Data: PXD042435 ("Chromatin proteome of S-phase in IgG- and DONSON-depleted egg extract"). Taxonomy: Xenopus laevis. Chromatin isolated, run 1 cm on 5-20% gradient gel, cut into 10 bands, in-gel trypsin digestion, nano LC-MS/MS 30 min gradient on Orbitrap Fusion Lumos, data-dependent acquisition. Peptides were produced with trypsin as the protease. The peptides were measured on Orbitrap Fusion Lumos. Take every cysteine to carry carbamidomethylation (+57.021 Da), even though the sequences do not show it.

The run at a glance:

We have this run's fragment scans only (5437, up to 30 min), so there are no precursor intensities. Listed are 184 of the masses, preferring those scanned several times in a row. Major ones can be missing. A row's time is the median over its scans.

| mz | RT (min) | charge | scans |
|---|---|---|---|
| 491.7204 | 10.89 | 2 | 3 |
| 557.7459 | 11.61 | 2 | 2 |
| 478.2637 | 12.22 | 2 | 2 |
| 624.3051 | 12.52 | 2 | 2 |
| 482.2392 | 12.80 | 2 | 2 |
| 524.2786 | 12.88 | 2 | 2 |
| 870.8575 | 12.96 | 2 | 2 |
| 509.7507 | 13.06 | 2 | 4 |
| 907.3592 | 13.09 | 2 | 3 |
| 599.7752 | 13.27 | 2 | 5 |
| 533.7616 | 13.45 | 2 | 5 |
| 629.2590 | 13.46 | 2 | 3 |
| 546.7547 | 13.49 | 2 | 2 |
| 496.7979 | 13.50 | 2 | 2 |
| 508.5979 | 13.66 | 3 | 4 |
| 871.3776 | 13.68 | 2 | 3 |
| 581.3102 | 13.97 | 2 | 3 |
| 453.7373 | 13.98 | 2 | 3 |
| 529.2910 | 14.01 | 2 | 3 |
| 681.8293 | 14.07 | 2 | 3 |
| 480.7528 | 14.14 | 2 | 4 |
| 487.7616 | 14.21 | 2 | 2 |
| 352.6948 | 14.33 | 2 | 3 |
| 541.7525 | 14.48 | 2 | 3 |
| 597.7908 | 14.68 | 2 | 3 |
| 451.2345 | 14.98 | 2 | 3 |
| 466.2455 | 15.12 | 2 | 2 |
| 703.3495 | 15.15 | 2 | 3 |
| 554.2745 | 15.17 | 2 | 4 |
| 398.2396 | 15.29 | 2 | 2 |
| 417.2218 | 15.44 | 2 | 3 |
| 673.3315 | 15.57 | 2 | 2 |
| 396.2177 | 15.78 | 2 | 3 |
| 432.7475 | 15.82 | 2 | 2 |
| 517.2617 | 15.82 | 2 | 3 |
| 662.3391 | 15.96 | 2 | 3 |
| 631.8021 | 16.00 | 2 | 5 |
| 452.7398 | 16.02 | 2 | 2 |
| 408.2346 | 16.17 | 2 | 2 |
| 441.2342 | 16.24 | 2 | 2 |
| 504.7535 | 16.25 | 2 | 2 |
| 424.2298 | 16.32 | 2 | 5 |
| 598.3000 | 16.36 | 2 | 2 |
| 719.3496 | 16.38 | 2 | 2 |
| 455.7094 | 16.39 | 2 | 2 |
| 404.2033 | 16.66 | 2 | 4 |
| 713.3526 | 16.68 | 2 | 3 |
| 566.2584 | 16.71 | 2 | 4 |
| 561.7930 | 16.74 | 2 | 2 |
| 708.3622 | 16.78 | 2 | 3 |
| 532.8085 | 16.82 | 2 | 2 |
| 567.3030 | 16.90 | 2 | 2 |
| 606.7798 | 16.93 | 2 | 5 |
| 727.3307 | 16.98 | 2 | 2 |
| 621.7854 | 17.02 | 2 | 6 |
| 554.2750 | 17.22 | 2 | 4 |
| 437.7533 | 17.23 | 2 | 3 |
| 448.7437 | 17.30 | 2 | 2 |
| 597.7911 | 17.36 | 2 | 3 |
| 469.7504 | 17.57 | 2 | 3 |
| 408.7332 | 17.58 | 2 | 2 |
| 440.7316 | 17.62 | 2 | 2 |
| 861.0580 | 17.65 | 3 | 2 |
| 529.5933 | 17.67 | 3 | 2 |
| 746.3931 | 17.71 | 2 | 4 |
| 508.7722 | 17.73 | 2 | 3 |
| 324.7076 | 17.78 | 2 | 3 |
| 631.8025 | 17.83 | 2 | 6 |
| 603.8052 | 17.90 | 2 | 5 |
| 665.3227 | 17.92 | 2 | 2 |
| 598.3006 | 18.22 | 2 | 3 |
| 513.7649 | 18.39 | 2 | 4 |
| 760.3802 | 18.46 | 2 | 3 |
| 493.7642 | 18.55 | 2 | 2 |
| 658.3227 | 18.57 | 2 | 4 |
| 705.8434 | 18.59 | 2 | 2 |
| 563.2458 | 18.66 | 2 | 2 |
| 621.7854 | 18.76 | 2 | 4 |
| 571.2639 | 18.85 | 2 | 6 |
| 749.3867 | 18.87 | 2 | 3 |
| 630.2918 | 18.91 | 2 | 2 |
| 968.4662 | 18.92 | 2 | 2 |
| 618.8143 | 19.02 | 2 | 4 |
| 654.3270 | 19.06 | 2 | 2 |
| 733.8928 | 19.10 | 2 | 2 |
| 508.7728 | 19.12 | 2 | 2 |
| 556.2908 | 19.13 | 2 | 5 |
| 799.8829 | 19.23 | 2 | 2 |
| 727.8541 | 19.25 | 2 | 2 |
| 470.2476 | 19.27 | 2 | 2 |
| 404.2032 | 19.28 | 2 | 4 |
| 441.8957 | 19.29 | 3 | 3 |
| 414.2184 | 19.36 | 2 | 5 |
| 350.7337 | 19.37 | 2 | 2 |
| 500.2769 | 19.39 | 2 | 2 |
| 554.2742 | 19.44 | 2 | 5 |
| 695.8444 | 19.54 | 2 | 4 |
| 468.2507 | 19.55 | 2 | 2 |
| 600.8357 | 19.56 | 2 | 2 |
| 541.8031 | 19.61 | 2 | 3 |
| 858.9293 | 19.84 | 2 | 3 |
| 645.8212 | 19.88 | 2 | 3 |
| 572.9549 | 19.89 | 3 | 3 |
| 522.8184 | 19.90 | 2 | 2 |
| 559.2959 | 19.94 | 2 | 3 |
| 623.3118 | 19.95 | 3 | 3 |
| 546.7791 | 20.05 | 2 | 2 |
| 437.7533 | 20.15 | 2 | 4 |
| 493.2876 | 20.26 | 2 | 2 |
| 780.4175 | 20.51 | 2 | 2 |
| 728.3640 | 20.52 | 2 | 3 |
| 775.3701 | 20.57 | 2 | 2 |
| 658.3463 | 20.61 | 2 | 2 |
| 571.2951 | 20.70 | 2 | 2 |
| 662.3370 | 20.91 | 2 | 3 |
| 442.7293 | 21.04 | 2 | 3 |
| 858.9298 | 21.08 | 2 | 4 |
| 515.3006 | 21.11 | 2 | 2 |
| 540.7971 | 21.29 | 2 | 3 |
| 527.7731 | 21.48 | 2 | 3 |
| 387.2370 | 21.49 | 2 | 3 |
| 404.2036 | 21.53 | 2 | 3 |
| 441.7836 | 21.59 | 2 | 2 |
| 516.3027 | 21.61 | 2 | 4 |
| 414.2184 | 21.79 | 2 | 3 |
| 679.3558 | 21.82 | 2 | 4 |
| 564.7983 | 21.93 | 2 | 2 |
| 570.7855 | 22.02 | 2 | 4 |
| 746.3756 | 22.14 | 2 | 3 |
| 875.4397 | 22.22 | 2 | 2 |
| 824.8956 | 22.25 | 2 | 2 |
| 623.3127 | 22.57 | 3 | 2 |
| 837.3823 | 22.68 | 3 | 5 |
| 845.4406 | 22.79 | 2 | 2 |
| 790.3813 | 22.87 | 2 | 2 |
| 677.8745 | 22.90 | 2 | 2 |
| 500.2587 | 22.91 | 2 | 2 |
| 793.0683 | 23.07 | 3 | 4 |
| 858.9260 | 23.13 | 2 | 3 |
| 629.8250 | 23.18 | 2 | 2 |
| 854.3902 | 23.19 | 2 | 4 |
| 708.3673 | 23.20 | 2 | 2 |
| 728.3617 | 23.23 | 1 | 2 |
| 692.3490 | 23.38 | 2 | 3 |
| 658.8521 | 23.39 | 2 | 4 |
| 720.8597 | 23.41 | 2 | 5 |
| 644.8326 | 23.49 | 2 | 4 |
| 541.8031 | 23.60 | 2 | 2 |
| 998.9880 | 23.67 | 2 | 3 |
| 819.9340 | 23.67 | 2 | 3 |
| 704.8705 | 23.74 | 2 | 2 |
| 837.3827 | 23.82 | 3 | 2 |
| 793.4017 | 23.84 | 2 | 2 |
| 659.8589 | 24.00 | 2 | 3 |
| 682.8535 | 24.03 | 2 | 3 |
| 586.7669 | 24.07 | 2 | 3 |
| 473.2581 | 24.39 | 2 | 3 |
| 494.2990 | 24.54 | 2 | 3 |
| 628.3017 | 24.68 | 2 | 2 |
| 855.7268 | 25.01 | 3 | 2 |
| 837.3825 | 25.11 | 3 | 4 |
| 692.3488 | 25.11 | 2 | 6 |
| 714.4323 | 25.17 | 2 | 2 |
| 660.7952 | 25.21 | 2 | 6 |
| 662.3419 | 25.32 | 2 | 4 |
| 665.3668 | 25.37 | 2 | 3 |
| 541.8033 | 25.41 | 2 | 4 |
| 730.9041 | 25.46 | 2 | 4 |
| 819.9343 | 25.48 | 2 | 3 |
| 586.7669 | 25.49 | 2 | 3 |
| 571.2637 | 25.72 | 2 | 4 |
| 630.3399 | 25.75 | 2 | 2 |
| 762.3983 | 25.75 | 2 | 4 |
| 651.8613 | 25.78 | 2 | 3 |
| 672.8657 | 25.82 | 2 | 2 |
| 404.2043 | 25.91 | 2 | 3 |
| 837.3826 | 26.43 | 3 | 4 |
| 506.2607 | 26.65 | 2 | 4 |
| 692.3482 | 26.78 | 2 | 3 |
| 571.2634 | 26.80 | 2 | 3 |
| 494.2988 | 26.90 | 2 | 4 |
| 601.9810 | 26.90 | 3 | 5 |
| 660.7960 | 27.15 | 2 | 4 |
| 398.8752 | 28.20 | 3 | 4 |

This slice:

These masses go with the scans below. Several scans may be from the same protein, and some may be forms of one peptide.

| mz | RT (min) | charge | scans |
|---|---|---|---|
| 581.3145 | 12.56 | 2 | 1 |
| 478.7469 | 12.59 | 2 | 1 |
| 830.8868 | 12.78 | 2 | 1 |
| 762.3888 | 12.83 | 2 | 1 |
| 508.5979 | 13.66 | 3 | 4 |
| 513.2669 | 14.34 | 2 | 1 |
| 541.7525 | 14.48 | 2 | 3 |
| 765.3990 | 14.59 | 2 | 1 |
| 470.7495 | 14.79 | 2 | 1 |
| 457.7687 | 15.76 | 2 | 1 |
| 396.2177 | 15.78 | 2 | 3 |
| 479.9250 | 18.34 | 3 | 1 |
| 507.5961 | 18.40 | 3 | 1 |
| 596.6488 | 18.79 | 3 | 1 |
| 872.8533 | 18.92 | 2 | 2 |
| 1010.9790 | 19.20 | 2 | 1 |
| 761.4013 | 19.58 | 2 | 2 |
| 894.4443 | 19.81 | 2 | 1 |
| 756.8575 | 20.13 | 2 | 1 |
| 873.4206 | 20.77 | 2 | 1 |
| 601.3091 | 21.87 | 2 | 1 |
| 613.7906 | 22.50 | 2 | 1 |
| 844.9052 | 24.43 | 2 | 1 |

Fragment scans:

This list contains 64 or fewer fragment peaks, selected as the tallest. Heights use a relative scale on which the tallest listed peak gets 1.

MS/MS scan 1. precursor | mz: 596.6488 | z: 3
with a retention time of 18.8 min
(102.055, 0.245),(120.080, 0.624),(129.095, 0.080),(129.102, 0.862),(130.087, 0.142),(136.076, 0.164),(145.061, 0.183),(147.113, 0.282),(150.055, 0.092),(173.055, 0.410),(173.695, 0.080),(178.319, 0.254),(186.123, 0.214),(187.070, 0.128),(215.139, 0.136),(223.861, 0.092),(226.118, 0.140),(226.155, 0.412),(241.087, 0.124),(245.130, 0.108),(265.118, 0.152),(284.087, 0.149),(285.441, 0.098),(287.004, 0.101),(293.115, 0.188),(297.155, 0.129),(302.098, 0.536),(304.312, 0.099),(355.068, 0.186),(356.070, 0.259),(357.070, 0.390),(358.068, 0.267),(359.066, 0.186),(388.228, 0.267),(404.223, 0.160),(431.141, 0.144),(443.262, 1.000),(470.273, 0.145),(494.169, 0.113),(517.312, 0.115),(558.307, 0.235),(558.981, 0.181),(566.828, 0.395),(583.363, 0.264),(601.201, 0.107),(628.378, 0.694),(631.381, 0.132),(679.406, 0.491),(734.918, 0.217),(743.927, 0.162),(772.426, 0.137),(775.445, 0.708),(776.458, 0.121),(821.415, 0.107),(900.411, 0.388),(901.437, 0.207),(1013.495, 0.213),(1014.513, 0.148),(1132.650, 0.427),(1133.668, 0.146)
Annotated peaks:
147.113 y1 +K
443.262 y5
628.378 y7 +GK
775.445 y8 +F
388.228 y8++
1132.650 y11 +PFL
566.828 y11++
679.406 y13++ +PK
743.927 y14++ +E
558.307 y16+++ +GE
173.055 b2 +DG
302.098 b3 +E
431.141 b4 +E
900.411 b8
1013.495 b9 +L
821.415 b16++
129.102 y1-H2O
130.087 y1-NH3
734.918 y14-H2O++
284.087 b3-H2O
145.061 a2
186.123 internal GK
187.070 internal GE
226.118 internal PGA
226.155 internal PK
245.130 internal PF
297.155 internal PGAA
470.273 internal PKPF
583.363 internal PKPFL
102.055 imm(E)
120.080 imm(F)
Assignment: DGEEPKPFLFGKPGAAK [99%]

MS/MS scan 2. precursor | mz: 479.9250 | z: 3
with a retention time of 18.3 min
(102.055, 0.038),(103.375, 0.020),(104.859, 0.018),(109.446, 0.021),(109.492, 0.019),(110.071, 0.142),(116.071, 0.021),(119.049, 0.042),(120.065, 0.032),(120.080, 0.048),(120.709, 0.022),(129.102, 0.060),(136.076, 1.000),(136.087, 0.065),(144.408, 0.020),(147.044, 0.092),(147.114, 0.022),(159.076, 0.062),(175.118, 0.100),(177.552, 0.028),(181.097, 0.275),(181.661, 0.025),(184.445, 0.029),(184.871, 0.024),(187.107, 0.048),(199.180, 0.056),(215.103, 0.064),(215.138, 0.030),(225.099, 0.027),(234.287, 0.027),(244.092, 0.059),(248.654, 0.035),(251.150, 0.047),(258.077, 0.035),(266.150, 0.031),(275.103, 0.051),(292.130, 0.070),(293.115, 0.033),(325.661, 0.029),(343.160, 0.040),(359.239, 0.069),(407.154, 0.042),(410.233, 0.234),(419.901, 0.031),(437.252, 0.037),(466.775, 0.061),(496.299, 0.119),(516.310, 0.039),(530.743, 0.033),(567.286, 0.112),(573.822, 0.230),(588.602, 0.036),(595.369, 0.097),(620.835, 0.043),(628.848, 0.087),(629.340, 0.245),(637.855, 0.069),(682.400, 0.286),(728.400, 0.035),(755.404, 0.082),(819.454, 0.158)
Annotated peaks:
175.118 y1 +R
359.239 y3 +LA
496.299 y4 +H
248.654 y4++
595.369 y5 +V
682.400 y6 +S
819.454 y7 +H
410.233 y7++
466.775 y8++ +L
516.310 y9++ +V
573.822 y10++ +D
637.855 y11++ +Q
292.130 b2 +YQ
407.154 b3 +D
628.848 y11-H2O++
629.340 y11-NH3++
275.103 b2-NH3
187.107 internal SV
215.103 internal DV
225.099 internal HS
244.092 internal QD
251.150 internal LH
343.160 internal QDV
437.252 internal VLHS
110.071 imm(H)
136.076 imm(Y)
Assignment: YQDVLHSVHLAR [99%]

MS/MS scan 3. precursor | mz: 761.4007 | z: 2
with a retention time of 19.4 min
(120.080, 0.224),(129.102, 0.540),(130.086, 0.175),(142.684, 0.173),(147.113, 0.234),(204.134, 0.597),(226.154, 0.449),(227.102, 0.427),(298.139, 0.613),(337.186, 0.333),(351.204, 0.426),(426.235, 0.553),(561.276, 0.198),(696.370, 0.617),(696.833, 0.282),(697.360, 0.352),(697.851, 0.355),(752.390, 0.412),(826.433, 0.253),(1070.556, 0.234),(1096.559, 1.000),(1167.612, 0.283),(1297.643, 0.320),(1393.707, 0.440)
Annotated peaks:
147.113 y1 +K
204.134 y2 +G
351.204 y3 +F
696.370 y6 +PFT
1096.559 y10
1167.612 y11 +A
1393.707 y13 +PE
697.360 y13++
226.154 b2 +KP
426.235 b4 +EA
826.433 b8
1070.556 b10 +PF
129.102 y1-H2O
130.086 y1-NH3
337.186 b3-H2O
752.390 p-H2O++
227.102 internal PE
298.139 internal PEA
120.080 imm(F)
Assignment: KPEAPTTTPFTFGK [99%]

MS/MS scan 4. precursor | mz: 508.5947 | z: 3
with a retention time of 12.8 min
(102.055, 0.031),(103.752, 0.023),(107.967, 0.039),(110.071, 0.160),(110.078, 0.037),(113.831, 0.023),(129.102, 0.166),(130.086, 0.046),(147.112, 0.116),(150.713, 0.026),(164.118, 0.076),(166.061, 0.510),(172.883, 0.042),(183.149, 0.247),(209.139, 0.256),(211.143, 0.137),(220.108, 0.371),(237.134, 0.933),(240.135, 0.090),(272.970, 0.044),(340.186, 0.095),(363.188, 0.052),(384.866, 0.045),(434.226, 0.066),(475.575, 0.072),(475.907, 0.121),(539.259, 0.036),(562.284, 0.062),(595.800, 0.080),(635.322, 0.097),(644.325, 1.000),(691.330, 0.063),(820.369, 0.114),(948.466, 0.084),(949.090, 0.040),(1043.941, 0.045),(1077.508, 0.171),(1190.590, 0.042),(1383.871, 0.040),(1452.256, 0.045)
Annotated peaks:
147.112 y1 +K
363.188 y3 +SE
434.226 y4 +A
562.284 y5 +Q
691.330 y6 +E
820.369 y7 +E
948.466 y8 +K
1077.508 y9 +E
539.259 y9++
1190.590 y10 +L
595.800 y10++
644.325 y11++ +P
475.575 y12+++ +H
237.134 b2 +VH
129.102 y1-H2O
130.086 y1-NH3
635.322 y11-H2O++
209.139 a2
183.149 internal PL-CO
211.143 internal PL
340.186 internal PLE
102.055 imm(E)
110.071 imm(H)
475.907 y12+++ isotope
Assignment: VHPLEKEEQASEK [99%]

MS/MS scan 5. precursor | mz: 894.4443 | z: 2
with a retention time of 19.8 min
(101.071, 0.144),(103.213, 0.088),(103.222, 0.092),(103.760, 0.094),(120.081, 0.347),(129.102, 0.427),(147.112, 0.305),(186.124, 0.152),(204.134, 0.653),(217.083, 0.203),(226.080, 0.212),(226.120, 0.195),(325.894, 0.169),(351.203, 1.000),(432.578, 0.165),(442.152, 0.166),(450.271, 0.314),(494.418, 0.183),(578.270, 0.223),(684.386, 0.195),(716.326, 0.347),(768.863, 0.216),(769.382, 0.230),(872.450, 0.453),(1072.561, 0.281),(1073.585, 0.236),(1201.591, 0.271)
Annotated peaks:
147.112 y1 +K
204.134 y2 +G
351.203 y3 +F
450.271 y4 +V
872.450 y8
1072.561 y10 +TV
217.083 b2 +TD
716.326 b6
129.102 y1-H2O
186.124 y2-H2O
442.152 b4-NH3
101.071 imm(Q)
120.081 imm(F)
Assignment: TDQNKETVSTSFVFGK [99%]

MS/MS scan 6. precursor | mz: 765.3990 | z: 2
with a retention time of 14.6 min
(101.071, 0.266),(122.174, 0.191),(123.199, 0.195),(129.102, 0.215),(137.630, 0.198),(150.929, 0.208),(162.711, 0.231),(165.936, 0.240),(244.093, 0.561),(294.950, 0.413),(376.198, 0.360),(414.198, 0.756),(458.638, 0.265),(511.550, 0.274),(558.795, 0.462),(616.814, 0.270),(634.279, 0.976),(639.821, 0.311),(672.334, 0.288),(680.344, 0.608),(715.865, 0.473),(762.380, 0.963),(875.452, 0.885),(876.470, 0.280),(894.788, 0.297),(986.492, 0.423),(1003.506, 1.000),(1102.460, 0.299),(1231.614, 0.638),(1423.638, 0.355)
Annotated peaks:
376.198 y3 +SNR
634.279 y5 +EE
762.380 y6 +K
875.452 y7 +L
1003.506 y8 +Q
558.795 y9++ +I
1231.614 y10 +D
680.344 y11++ +Q
715.865 y12++ +A
414.198 b4
986.492 y8-NH3
244.093 internal QD
101.071 imm(Q)
Assignment: VAQDIQLKEESNR [99%]

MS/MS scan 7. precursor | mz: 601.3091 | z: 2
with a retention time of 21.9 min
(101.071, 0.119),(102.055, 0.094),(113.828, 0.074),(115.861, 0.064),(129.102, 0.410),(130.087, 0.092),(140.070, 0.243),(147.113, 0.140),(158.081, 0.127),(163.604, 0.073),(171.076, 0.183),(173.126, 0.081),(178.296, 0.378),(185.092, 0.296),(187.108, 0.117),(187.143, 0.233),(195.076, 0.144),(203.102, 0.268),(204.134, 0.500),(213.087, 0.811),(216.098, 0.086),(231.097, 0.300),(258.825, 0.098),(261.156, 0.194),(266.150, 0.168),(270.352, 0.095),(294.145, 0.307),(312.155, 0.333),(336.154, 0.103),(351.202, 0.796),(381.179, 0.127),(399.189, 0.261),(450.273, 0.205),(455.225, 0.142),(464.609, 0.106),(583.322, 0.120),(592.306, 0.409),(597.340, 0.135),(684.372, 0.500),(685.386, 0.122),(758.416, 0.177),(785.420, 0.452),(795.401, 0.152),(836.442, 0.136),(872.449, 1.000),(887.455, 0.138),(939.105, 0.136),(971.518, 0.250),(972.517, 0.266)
Compared with scan 5, this peptide measures about 586.27 Da lighter. The peaks in common include scan 5's y1, y2, y3, y4 and y8.
Annotated peaks:
147.113 y1 +K
204.134 y2 +G
351.202 y3 +F
450.273 y4 +V
597.340 y5 +F
684.372 y6 +S
785.420 y7 +T
872.449 y8 +S
971.518 y9 +V
231.097 b2 +ET
129.102 y1-H2O
130.087 y1-NH3
187.108 y2-NH3
213.087 b2-H2O
312.155 b3-H2O
399.189 b4-H2O
102.055 a1
203.102 a2
592.306 p-H2O++
336.154 internal TSF
972.517 y9 isotope
Assignment: ETVSTSFVFGK [99%]

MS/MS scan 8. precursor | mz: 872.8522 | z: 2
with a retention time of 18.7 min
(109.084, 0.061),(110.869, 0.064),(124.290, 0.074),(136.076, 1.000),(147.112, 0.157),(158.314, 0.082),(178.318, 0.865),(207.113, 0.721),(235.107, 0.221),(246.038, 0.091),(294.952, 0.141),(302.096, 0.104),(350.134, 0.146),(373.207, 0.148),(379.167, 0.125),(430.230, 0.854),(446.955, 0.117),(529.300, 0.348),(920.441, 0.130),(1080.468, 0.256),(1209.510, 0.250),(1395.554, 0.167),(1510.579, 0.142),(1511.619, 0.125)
Annotated peaks:
147.112 y1 +K
373.207 y3 +PE
430.230 y4 +G
529.300 y5 +V
920.441 y8 +DFE
1080.468 y9 +C
1209.510 y10 +E
1395.554 y12 +GE
1510.579 y13 +D
235.107 b2 +YA
350.134 b3 +D
207.113 a2
302.096 internal DGE
136.076 imm(Y)
Assignment: YADGEECDFEVGPEK [99%]

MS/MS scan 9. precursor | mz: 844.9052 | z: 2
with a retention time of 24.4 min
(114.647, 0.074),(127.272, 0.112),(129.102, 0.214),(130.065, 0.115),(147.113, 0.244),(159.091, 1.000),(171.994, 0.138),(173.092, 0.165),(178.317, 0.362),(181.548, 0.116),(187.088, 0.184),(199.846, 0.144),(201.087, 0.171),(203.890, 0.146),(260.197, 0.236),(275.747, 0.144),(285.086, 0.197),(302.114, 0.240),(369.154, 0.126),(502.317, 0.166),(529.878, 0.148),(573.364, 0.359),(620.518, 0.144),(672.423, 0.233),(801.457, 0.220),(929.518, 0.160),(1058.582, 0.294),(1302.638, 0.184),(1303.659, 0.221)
Annotated peaks:
147.113 y1 +K
260.197 y2 +L
502.317 y4 +EL
573.364 y5 +A
672.423 y6 +V
801.457 y7 +E
929.518 y8 +Q
1058.582 y9 +E
1302.638 y11 +DE
201.087 b2 +EA
129.102 y1-H2O
369.154 b3-H2O
173.092 a2
302.114 internal WD
159.091 imm(W)
Assignment: EAWDEEQEVAELLK [99%]

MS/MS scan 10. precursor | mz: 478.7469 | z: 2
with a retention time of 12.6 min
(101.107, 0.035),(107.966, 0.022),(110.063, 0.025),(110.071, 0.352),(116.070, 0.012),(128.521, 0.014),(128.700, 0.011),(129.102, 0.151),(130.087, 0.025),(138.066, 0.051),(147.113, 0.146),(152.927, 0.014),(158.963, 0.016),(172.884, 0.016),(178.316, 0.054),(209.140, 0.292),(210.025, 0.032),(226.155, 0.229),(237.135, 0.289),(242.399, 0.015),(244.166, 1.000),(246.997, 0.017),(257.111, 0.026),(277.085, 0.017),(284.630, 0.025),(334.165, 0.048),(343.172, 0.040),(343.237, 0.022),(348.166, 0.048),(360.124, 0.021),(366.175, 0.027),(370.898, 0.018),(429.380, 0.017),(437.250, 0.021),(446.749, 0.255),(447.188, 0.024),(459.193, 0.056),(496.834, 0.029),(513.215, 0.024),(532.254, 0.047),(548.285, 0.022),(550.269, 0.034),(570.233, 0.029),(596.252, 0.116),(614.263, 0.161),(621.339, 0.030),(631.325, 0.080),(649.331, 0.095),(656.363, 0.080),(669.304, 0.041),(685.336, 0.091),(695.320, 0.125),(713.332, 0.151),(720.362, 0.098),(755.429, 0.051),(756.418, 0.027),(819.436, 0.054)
Annotated peaks:
147.113 y1 +K
244.166 y2 +P
343.237 y3 +V
720.362 y6 +EM(ox)T
819.436 y7 +V
237.135 b2 +HV
366.175 b3 +E
513.215 b4 +M(ox)
257.111 b4++
614.263 b5 +T
713.332 b6 +V
129.102 y1-H2O
130.087 y1-NH3
226.155 y2-H2O
656.363 y6-CH4SO
755.429 y7-CH4SO
348.166 b3-H2O
596.252 b5-H2O
649.331 b6-CH4SO
695.320 b6-H2O
209.140 a2
685.336 a6
446.749 p-CH4SO++
277.085 internal EM(ox)
101.107 imm(K)
110.071 imm(H)
Assignment: HVEM(ox)TVPK [99%]

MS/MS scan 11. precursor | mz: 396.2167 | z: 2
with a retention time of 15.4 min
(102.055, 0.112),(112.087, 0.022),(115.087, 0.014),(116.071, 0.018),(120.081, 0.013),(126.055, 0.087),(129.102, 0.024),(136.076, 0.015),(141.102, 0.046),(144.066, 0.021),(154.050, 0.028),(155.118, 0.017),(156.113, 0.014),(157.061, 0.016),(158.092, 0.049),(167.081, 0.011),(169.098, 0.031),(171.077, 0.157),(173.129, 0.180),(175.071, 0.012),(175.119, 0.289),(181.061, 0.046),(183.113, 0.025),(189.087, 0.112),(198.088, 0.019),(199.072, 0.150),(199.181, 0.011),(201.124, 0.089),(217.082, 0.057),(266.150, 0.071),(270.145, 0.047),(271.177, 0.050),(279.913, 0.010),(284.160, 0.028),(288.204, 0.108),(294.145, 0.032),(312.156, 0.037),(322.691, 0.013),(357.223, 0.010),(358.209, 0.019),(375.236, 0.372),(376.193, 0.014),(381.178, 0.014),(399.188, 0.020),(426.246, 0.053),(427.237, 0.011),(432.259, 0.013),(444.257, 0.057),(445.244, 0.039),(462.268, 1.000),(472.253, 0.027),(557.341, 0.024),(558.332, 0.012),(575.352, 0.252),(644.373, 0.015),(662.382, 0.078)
Annotated peaks:
175.119 y1 +R
288.204 y2 +L
375.236 y3 +S
462.268 y4 +S
575.352 y5 +L
662.382 y6 +S
217.082 b2 +ES
158.092 y1-NH3
271.177 y2-NH3
357.223 y3-H2O
358.209 y3-NH3
444.257 y4-H2O
445.244 y4-NH3
557.341 y5-H2O
644.373 y6-H2O
322.691 y6-H2O++
199.072 b2-H2O
312.156 b3-H2O
399.188 b4-H2O
102.055 a1
189.087 a2
157.061 internal SS-H2O
173.129 internal SL-CO
175.071 internal SS
183.113 internal SL-H2O
201.124 internal SL
112.087 imm(R-NH3)
Assignment: ESLSSLR [99%]

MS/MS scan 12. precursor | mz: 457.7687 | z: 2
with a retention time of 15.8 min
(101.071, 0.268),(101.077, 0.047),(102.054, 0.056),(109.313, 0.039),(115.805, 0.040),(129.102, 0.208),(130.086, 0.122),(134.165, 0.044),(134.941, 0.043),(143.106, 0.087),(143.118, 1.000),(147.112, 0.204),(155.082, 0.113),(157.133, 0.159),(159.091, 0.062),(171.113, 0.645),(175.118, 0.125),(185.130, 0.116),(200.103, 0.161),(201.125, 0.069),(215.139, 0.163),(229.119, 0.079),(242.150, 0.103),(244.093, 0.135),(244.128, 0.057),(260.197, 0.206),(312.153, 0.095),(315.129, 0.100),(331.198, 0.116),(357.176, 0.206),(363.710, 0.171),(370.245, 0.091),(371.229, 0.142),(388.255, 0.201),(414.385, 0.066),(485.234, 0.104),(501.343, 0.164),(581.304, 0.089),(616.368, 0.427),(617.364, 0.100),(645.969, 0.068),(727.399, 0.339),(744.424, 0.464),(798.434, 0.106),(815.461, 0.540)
Relative to scan 6, the neutral mass is about 615.26 Da lighter. Moved by the same mass: that scan's y7 to 260.197 (y2 here), y8 to 388.255 (y3 here), y10 to 616.368 (y5 here).
Annotated peaks:
147.112 y1 +K
260.197 y2 +L
388.255 y3 +Q
501.343 y4 +I
616.368 y5 +D
744.424 y6 +Q
815.461 y7 +A
171.113 b2 +VA
129.102 y1-H2O
130.086 y1-NH3
370.245 y3-H2O
371.229 y3-NH3
727.399 y6-NH3
363.710 y6-H2O++
798.434 y7-NH3
143.118 a2
200.103 internal AQ
201.125 internal DI-CO
229.119 internal DI
242.150 internal IQ
244.093 internal QD
315.129 internal AQD
357.176 internal QDI
485.234 internal QDIQ
101.071 imm(Q)
Assignment: VAQDIQLK [99%]

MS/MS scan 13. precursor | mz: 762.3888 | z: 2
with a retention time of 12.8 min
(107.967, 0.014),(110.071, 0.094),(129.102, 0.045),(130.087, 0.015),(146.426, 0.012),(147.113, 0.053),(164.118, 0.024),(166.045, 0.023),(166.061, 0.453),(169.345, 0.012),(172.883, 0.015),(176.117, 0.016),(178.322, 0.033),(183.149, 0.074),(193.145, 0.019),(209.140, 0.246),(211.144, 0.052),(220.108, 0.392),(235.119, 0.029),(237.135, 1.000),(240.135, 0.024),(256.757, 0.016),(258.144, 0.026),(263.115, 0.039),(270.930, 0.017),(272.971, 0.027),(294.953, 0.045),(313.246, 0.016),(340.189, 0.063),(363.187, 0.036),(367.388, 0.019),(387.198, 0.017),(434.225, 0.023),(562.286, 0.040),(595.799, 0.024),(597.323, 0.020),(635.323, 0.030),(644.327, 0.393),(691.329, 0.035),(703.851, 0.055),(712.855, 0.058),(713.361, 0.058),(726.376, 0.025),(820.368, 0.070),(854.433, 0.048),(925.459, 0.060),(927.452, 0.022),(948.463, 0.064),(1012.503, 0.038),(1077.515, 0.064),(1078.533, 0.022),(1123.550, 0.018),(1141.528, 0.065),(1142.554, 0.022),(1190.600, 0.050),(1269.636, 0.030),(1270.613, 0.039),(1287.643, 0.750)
The same neutral mass as scan 4, at another charge and at about the same time. Shared peaks include that scan's y5, y6, y7, y8, y9, y10, y10++ and y11++.
Annotated peaks:
147.113 y1 +K
363.187 y3 +SE
434.225 y4 +A
562.286 y5 +Q
691.329 y6 +E
820.368 y7 +E
948.463 y8 +K
1077.515 y9 +E
1190.600 y10 +L
595.799 y10++
1287.643 y11 +P
644.327 y11++
712.855 y12++ +H
237.135 b2 +VH
129.102 y1-H2O
130.087 y1-NH3
258.144 y2-H2O
1269.636 y11-H2O
1270.613 y11-NH3
635.323 y11-H2O++
703.851 y12-H2O++
209.140 a2
183.149 internal PL-CO
211.144 internal PL
235.119 internal HP
340.189 internal PLE
597.323 internal PLEKE
110.071 imm(H)
713.361 y12++ isotope
Assignment: VHPLEKEEQASEK [99%]

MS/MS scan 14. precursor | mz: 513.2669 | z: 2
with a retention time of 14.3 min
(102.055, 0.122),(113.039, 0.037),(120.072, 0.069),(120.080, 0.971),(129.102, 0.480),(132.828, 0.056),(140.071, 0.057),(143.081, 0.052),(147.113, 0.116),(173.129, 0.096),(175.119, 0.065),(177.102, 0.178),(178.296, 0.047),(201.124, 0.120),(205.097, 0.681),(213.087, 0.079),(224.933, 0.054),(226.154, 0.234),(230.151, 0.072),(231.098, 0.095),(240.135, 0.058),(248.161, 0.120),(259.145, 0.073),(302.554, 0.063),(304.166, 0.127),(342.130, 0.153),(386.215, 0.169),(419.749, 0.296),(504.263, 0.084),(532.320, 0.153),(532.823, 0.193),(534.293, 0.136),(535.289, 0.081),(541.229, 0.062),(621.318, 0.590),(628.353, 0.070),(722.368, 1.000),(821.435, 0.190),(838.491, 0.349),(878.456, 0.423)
Annotated peaks:
147.113 y1 +K
248.161 y2 +T
534.293 y5 +SAQ
621.318 y6 +S
722.368 y7 +T
821.435 y8 +V
878.456 y9 +G
205.097 b2 +FG
304.166 b3 +V
129.102 y1-H2O
230.151 y2-H2O
177.102 a2
504.263 p-H2O++
173.129 internal VT-CO
201.124 internal VT
120.080 imm(F)
Assignment: FGVTSSAQTK [99%]

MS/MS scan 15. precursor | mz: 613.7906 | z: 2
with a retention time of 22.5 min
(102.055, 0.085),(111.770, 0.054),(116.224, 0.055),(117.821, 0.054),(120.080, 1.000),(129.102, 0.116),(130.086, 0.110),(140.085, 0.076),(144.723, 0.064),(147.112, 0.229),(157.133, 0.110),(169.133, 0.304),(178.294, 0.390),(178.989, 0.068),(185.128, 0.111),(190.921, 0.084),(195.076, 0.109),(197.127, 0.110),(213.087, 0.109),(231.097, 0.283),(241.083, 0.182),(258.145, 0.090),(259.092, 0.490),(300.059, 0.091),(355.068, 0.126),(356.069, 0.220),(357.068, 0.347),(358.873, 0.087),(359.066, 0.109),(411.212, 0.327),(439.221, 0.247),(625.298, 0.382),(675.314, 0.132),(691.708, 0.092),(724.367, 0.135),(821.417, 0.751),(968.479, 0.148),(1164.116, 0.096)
Annotated peaks:
147.112 y1 +K
439.221 y3 +YE
625.298 y4 +W
724.367 y5 +V
821.417 y6 +P
411.212 y6++
968.479 y7 +F
259.092 b2 +EE
129.102 y1-H2O
130.086 y1-NH3
258.145 y2-H2O
241.083 b2-H2O
102.055 a1
231.097 a2
169.133 internal PV-CO
197.127 internal PV
675.314 internal PVWYE
120.080 imm(F)
Assignment: EEFPVWYEK [99%]

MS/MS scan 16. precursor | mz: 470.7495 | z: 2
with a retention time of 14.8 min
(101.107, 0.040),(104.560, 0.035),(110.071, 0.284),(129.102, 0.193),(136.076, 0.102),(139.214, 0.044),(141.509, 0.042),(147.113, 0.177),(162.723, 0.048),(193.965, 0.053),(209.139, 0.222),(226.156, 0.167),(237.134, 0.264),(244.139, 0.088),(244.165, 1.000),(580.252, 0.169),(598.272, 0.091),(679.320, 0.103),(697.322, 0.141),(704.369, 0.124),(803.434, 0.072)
Compared with scan 10, the neutral mass is about 15.99 Da lighter. Shared peaks include that scan's b2, y1 and y2. Shifted by that mass: that scan's b5 to 598.272, y6 to 704.369, y7 to 803.434.
Annotated peaks:
147.113 y1 +K
244.165 y2 +P
704.369 y6
803.434 y7 +V
237.134 b2 +HV
598.272 b5 +EMT
129.102 y1-H2O
226.156 y2-H2O
580.252 b5-H2O
679.320 b6-H2O
209.139 a2
101.107 imm(K)
110.071 imm(H)
Assignment: HVEMTVPK [99%]

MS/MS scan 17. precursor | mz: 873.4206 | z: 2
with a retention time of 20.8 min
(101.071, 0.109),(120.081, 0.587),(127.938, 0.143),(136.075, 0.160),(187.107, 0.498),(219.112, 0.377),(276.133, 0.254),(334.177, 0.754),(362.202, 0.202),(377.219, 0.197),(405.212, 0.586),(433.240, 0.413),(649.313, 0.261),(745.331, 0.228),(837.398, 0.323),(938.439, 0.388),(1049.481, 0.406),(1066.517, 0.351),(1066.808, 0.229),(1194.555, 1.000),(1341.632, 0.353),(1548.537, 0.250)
Annotated peaks:
362.202 y4
433.240 y5 +A
649.313 y7 +TD
837.398 y9 +ST
938.439 y10 +T
1194.555 y13 +GAQ
1341.632 y14 +F
187.107 b2 +SV
334.177 b3 +F
405.212 b4 +A
1049.481 y11-NH3
377.219 a4
219.112 internal FA
276.133 internal AFG
101.071 imm(Q)
120.081 imm(F)
Assignment: SVFAFGAQTSTTDAGASK [99%]

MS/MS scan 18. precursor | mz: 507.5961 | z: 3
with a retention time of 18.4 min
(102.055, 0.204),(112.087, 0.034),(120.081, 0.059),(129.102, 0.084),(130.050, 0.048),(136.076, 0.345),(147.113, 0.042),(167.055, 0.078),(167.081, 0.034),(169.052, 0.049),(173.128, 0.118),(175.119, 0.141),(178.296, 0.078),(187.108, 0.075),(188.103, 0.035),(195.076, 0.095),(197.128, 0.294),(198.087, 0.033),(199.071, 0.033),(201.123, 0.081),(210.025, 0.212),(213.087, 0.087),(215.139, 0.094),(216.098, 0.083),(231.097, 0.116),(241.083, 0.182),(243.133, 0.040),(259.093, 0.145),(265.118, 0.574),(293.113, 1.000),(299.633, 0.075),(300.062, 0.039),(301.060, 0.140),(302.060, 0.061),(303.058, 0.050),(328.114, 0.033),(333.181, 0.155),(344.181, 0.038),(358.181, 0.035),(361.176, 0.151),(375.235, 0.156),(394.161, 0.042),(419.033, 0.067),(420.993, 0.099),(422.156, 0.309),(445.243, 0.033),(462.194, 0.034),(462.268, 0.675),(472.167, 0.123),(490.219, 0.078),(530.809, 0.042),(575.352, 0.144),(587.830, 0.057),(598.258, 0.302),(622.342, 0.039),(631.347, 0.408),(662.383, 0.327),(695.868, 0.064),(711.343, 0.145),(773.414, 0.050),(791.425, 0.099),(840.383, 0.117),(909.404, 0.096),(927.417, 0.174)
Annotated peaks:
175.119 y1 +R
375.235 y3 +SL
462.268 y4 +S
575.352 y5 +L
662.383 y6 +S
791.425 y7 +E
530.809 y9++ +RL
587.830 y10++ +N
631.347 y11++ +S
695.868 y12++ +E
259.093 b2 +EE
445.243 y4-NH3
773.414 y7-H2O
622.342 y11-H2O++
241.083 b2-H2O
328.114 b3-H2O
598.258 b5-H2O
299.633 b5-H2O++
711.343 b6-H2O
840.383 b7-H2O
927.417 b8-H2O
102.055 a1
231.097 a2
173.128 internal SL-CO
201.123 internal SL
215.139 internal LE-CO
243.133 internal LE
358.181 internal SNR
112.087 imm(R-NH3)
Assignment: EESNRLESLSSLR at M+1 [99%]

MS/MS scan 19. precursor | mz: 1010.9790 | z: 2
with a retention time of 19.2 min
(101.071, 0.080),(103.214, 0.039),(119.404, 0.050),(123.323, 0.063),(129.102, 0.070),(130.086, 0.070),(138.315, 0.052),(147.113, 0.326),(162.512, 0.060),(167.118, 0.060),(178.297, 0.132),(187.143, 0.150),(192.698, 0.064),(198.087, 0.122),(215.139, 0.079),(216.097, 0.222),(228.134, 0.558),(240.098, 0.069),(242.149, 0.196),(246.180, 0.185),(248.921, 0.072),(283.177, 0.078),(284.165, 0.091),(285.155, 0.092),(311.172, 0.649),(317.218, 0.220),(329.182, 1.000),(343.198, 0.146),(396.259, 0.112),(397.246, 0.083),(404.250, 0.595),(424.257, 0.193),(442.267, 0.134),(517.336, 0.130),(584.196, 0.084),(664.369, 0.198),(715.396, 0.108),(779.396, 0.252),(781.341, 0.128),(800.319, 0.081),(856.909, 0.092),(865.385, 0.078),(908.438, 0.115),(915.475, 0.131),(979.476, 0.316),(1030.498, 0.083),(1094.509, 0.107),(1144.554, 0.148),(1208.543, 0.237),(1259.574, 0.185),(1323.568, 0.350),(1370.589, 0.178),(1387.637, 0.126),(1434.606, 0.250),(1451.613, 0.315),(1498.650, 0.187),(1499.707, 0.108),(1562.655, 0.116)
Annotated peaks:
147.113 y1 +K
246.180 y2 +V
317.218 y3 +A
404.250 y4 +S
517.336 y5 +I
664.369 y6 +M(ox)
779.396 y7 +D
908.438 y8 +E
979.476 y9 +A
1094.509 y10 +D
1208.543 y11 +N
1323.568 y12 +D
228.134 b2 +IN
329.182 b3 +T
442.267 b4 +L
129.102 y1-H2O
130.086 y1-NH3
715.396 y7-CH4SO
915.475 y9-CH4SO
1030.498 y10-CH4SO
1144.554 y11-CH4SO
1259.574 y12-CH4SO
1387.637 y13-CH4SO
1434.606 y13-NH3
1562.655 y14-NH3
781.341 y14-H2O++
311.172 b3-H2O
424.257 b4-H2O
187.143 internal TL-CO
198.087 internal NT-H2O
215.139 internal TL
216.097 internal NT
242.149 internal LQ
343.198 internal TLQ
101.071 imm(Q)
Assignment: INTLQQDNDAEDM(ox)ISAVK [99%]

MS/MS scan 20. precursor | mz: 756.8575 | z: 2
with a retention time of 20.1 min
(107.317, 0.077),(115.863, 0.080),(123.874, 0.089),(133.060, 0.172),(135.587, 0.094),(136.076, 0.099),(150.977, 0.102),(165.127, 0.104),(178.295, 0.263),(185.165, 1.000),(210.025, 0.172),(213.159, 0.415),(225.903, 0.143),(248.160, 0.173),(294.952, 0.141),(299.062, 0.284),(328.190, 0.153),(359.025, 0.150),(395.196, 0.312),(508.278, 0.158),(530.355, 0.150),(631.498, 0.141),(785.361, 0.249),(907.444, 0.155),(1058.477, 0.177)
Annotated peaks:
248.160 y2 +TK
395.196 y3 +M(ox)
508.278 y4 +I
213.159 b2 +LV
328.190 b3 +D
185.165 a2
Assignment: LVDQSWM(ox)EIM(ox)TK [90%]

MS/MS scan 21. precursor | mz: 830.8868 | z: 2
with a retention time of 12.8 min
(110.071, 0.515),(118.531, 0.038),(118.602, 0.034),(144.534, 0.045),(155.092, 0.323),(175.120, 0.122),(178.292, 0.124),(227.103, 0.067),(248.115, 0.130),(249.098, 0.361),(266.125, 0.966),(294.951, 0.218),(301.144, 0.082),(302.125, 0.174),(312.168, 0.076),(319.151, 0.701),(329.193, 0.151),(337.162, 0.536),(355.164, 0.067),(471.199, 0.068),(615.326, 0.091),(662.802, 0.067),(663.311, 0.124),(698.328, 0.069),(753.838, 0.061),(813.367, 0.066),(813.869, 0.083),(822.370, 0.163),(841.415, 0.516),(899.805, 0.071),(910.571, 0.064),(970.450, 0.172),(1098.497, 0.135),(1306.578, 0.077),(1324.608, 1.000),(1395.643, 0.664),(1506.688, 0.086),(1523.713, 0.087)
Annotated peaks:
175.120 y1 +R
329.193 y3 +PG
615.326 y6 +TAN
841.415 y8 +PE
970.450 y9 +E
1098.497 y10 +Q
1324.608 y12 +PE
662.802 y12++
1395.643 y13 +A
698.328 y13++
1523.713 y14 +Q
266.125 b2 +HQ
337.162 b3 +A
312.168 y3-NH3
1306.578 y12-H2O
1506.688 y14-NH3
753.838 y14-NH3++
248.115 b2-H2O
249.098 b2-NH3
319.151 b3-H2O
822.370 p-NH3++
227.103 internal PE
110.071 imm(H)
Assignment: HQAPEQEPETANPGR [99%]

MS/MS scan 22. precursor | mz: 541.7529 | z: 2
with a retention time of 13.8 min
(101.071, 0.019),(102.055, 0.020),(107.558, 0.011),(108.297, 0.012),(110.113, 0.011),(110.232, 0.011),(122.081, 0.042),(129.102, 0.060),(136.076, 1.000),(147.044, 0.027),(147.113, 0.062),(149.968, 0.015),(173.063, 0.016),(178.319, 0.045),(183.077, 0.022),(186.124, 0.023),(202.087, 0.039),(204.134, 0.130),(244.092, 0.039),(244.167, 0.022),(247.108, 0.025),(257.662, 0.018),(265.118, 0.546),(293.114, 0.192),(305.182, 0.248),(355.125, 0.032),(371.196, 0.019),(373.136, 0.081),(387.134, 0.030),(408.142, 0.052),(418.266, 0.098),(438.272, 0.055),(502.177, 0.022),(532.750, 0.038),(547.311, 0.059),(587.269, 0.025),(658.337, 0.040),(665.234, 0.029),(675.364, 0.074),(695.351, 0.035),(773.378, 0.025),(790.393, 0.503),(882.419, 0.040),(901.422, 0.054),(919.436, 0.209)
Annotated peaks:
147.113 y1 +K
204.134 y2 +G
305.182 y3 +T
418.266 y4 +I
547.311 y5 +E
675.364 y6 +Q
790.393 y7 +D
919.436 y8 +E
293.114 b2 +YE
408.142 b3 +D
665.234 b5 +QE
129.102 y1-H2O
186.124 y2-H2O
658.337 y6-NH3
901.422 y8-H2O
265.118 a2
532.750 p-H2O++
244.092 internal DQ
355.125 internal EDQ-H2O
373.136 internal EDQ
502.177 internal EDQE
101.071 imm(Q)
102.055 imm(E)
136.076 imm(Y)
Assignment: YEDQEITGK [85%]; alternatively YEDQELTGK [15%]
These differ only by I and L, which have the same mass.

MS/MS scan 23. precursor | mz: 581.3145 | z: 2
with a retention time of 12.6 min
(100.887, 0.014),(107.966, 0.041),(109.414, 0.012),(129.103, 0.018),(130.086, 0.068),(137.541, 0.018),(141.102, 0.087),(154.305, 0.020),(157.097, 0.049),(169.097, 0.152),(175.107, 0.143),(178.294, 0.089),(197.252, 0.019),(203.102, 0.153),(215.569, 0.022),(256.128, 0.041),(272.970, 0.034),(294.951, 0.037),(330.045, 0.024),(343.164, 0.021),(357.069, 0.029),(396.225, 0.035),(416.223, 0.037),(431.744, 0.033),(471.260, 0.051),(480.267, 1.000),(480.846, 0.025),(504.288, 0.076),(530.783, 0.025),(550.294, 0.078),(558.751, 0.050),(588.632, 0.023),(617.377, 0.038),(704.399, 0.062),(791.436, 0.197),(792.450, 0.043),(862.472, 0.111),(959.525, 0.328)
Annotated peaks:
504.288 y4
617.377 y5 +I
704.399 y6 +S
791.436 y7 +S
396.225 y7++
862.472 y8 +A
431.744 y8++
959.525 y9 +P
480.267 y9++
530.783 y10++ +T
203.102 b2 +TT
129.103 y1-H2O
130.086 y1-NH3
471.260 y9-H2O++
175.107 a2
141.102 internal PA-CO
169.097 internal PA
256.128 internal PAS
Assignment: TTPASSISNRK [99%]

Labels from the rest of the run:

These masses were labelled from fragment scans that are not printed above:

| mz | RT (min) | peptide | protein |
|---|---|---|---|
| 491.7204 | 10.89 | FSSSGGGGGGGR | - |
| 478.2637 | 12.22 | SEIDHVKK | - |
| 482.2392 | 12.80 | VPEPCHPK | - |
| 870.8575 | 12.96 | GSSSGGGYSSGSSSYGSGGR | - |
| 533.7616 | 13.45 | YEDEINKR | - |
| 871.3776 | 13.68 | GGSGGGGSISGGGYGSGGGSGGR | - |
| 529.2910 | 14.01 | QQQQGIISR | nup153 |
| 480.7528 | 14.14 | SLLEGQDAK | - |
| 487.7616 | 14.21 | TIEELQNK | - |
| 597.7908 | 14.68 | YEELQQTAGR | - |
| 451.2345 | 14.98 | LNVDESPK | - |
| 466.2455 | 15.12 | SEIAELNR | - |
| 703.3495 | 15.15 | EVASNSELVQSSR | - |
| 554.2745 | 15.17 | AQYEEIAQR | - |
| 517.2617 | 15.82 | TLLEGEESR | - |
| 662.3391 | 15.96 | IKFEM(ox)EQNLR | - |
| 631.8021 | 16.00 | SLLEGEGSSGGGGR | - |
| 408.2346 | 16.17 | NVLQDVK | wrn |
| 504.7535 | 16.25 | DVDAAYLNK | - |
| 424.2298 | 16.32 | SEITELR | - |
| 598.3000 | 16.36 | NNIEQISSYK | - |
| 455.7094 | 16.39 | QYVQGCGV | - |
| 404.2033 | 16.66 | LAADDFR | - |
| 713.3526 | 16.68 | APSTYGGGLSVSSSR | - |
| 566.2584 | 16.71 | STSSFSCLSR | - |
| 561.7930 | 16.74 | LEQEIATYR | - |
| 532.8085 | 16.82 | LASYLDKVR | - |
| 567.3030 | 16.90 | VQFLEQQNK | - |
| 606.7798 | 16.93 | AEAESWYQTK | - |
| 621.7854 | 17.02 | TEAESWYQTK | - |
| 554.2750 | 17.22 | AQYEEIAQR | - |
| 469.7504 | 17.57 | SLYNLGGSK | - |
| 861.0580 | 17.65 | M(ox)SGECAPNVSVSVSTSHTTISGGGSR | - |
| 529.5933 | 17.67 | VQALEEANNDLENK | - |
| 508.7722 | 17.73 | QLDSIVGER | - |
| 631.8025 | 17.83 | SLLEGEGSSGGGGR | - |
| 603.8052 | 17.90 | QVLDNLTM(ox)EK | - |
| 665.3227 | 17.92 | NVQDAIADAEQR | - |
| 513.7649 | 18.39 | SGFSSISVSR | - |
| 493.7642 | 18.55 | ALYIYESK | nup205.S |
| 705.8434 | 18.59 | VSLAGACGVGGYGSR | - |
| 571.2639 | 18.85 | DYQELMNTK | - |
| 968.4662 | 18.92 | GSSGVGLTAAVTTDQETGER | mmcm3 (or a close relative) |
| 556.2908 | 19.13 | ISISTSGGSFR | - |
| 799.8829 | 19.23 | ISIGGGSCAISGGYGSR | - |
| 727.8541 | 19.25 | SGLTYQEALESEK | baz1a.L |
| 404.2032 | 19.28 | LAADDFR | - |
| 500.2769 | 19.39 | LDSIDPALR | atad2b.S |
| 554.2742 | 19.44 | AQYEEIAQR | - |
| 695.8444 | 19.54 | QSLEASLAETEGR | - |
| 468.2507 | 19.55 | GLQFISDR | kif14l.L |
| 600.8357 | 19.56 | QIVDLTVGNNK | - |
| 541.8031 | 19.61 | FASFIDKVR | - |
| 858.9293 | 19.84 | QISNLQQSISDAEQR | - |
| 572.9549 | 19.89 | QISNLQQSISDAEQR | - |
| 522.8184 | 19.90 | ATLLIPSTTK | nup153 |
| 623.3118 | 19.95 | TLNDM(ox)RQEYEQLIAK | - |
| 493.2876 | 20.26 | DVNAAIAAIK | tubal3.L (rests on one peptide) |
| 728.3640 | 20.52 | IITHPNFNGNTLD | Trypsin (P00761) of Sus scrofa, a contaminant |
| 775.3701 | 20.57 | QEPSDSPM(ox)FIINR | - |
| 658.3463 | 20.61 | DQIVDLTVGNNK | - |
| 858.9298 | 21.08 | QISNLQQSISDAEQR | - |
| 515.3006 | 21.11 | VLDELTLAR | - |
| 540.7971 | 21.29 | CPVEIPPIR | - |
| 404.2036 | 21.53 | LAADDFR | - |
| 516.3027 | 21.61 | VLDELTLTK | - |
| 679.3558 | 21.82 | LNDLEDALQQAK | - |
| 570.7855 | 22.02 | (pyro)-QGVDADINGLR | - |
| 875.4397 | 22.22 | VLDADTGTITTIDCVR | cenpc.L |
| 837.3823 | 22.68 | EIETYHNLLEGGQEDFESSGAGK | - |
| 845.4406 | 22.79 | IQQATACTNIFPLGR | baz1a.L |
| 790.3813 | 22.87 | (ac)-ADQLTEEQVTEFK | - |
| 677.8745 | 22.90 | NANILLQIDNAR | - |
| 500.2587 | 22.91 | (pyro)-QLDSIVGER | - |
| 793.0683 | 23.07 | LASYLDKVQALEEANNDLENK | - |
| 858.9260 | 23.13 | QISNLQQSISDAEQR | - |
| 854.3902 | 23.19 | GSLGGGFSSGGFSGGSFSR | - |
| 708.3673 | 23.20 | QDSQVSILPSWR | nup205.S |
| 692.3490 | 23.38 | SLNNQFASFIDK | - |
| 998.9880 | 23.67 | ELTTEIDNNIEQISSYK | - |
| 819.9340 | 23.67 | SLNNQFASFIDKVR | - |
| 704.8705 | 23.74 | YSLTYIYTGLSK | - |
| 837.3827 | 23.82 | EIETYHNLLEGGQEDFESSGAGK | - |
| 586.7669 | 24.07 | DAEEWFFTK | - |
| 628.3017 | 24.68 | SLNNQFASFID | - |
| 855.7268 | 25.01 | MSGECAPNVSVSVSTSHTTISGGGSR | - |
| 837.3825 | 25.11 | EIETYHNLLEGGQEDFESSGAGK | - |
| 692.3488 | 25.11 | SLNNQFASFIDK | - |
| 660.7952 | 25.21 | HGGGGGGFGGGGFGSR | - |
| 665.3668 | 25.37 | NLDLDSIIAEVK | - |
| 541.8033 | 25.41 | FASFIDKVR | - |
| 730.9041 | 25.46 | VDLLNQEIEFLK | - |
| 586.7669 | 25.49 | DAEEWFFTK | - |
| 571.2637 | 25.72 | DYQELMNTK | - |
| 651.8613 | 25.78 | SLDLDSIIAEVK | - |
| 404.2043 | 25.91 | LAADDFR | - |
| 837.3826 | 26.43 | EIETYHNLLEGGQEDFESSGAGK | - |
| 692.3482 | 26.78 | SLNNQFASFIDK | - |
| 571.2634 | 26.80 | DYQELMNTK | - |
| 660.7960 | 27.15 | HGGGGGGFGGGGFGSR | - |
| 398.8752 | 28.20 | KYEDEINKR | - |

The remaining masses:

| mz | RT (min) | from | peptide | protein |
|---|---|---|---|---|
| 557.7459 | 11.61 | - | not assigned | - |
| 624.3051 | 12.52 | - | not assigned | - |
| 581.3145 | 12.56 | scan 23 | TTPASSISNRK | nup153.S |
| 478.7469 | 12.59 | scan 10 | HVEM(ox)TVPK | a variant or close relative of baz1b |
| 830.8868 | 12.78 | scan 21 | HQAPEQEPETANPGR | a variant or close relative of baz1b |
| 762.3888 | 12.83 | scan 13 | VHPLEKEEQASEK | baz1b |
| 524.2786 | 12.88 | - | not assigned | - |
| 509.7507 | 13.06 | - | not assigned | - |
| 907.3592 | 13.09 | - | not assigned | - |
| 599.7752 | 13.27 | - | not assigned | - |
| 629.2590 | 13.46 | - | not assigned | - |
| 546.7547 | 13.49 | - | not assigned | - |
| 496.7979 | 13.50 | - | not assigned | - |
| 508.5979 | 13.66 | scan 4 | VHPLEKEEQASEK | baz1b |
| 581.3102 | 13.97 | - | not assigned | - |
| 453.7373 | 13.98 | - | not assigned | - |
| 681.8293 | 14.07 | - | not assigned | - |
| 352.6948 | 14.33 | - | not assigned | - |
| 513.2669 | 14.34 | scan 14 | FGVTSSAQTK | nup153.S |
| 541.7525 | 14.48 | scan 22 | YEDQEITGK | a variant or close relative of baz1b |
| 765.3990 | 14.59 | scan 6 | VAQDIQLKEESNR | baz1b |
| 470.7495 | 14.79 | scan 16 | HVEMTVPK | a variant or close relative of baz1b |
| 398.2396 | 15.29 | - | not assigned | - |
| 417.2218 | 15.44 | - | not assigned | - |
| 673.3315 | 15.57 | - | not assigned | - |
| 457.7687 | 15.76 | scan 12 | VAQDIQLK | baz1b |
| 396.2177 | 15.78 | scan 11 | ESLSSLR | baz1b |
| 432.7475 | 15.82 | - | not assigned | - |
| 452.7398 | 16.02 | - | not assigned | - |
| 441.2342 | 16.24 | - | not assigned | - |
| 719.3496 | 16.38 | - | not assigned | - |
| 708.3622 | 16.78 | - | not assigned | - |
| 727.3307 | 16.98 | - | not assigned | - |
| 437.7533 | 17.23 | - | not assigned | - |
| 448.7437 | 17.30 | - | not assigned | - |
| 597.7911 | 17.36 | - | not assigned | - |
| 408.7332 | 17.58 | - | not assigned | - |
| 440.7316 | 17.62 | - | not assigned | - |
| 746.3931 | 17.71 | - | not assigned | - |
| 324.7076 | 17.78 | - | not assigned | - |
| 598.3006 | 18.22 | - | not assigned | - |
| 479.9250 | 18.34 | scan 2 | YQDVLHSVHLAR | a variant or close relative of baz1b |
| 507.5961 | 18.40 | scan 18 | EESNRLESLSSLR at M+1 | baz1b |
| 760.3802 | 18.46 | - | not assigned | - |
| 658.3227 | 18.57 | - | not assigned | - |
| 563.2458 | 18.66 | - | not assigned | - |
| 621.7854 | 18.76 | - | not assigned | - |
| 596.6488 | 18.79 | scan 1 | DGEEPKPFLFGKPGAAK | nup153.S |
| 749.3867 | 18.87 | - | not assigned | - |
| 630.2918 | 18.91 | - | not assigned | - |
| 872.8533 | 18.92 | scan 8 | YADGEECDFEVGPEK | baz1b |
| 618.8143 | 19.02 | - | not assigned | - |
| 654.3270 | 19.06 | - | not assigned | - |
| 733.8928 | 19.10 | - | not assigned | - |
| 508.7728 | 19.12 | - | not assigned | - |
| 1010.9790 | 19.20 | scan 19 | INTLQQDNDAEDM(ox)ISAVK | a variant or close relative of baz1b |
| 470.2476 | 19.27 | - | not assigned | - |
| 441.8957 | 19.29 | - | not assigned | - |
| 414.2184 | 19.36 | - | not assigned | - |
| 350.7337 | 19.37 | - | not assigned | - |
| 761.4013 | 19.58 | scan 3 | KPEAPTTTPFTFGK | nup153.S |
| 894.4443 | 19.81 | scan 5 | TDQNKETVSTSFVFGK | nup153.S |
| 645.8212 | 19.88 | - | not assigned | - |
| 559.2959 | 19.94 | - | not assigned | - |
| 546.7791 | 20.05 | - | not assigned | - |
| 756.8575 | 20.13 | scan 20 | LVDQSWM(ox)EIM(ox)TK | baz1b |
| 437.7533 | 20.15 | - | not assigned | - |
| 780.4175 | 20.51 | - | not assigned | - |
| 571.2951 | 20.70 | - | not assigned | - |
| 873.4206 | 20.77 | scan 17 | SVFAFGAQTSTTDAGASK | nup153.S |
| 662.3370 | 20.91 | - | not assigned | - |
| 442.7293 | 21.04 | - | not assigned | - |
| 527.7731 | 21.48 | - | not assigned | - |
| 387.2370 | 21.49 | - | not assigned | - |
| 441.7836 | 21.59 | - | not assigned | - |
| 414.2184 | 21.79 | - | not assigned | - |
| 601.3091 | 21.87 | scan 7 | ETVSTSFVFGK | nup153.S |
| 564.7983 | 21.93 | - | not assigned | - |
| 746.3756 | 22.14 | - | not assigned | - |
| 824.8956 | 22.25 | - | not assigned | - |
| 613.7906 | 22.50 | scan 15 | EEFPVWYEK | baz1b |
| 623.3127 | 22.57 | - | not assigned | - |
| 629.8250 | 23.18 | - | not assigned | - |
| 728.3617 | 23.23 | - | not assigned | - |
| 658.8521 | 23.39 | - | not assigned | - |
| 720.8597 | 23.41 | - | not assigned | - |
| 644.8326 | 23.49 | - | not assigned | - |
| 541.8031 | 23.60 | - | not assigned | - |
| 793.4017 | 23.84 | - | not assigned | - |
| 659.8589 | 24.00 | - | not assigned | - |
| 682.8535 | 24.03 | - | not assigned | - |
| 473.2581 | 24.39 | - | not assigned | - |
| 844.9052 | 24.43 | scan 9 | EAWDEEQEVAELLK | baz1b |
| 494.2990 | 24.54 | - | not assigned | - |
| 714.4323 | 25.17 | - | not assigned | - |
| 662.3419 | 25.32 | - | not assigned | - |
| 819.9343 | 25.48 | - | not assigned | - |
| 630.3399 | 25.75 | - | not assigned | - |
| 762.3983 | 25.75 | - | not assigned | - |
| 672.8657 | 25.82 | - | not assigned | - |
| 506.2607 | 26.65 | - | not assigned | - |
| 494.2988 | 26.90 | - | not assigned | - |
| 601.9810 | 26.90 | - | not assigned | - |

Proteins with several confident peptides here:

- Scans 1, 3, 5, 7, 14, 17 and 23: 7 peptides of Nuclear pore complex protein Nup153 (nup153.S, A0A1L8FSD4). These scans cover residues 1016-1025, 1081-1110, 1125-1141, 1168-1185 and 1567-1577 of its 1585 residues.
- Scans 2, 4, 6, 8, 9, 10, 11, 12, 13, 15, 16, 18, 19, 20, 21 and 22: 14 peptides of Tyrosine-protein kinase BAZ1B (baz1b, A8DZJ1) or of its close relatives.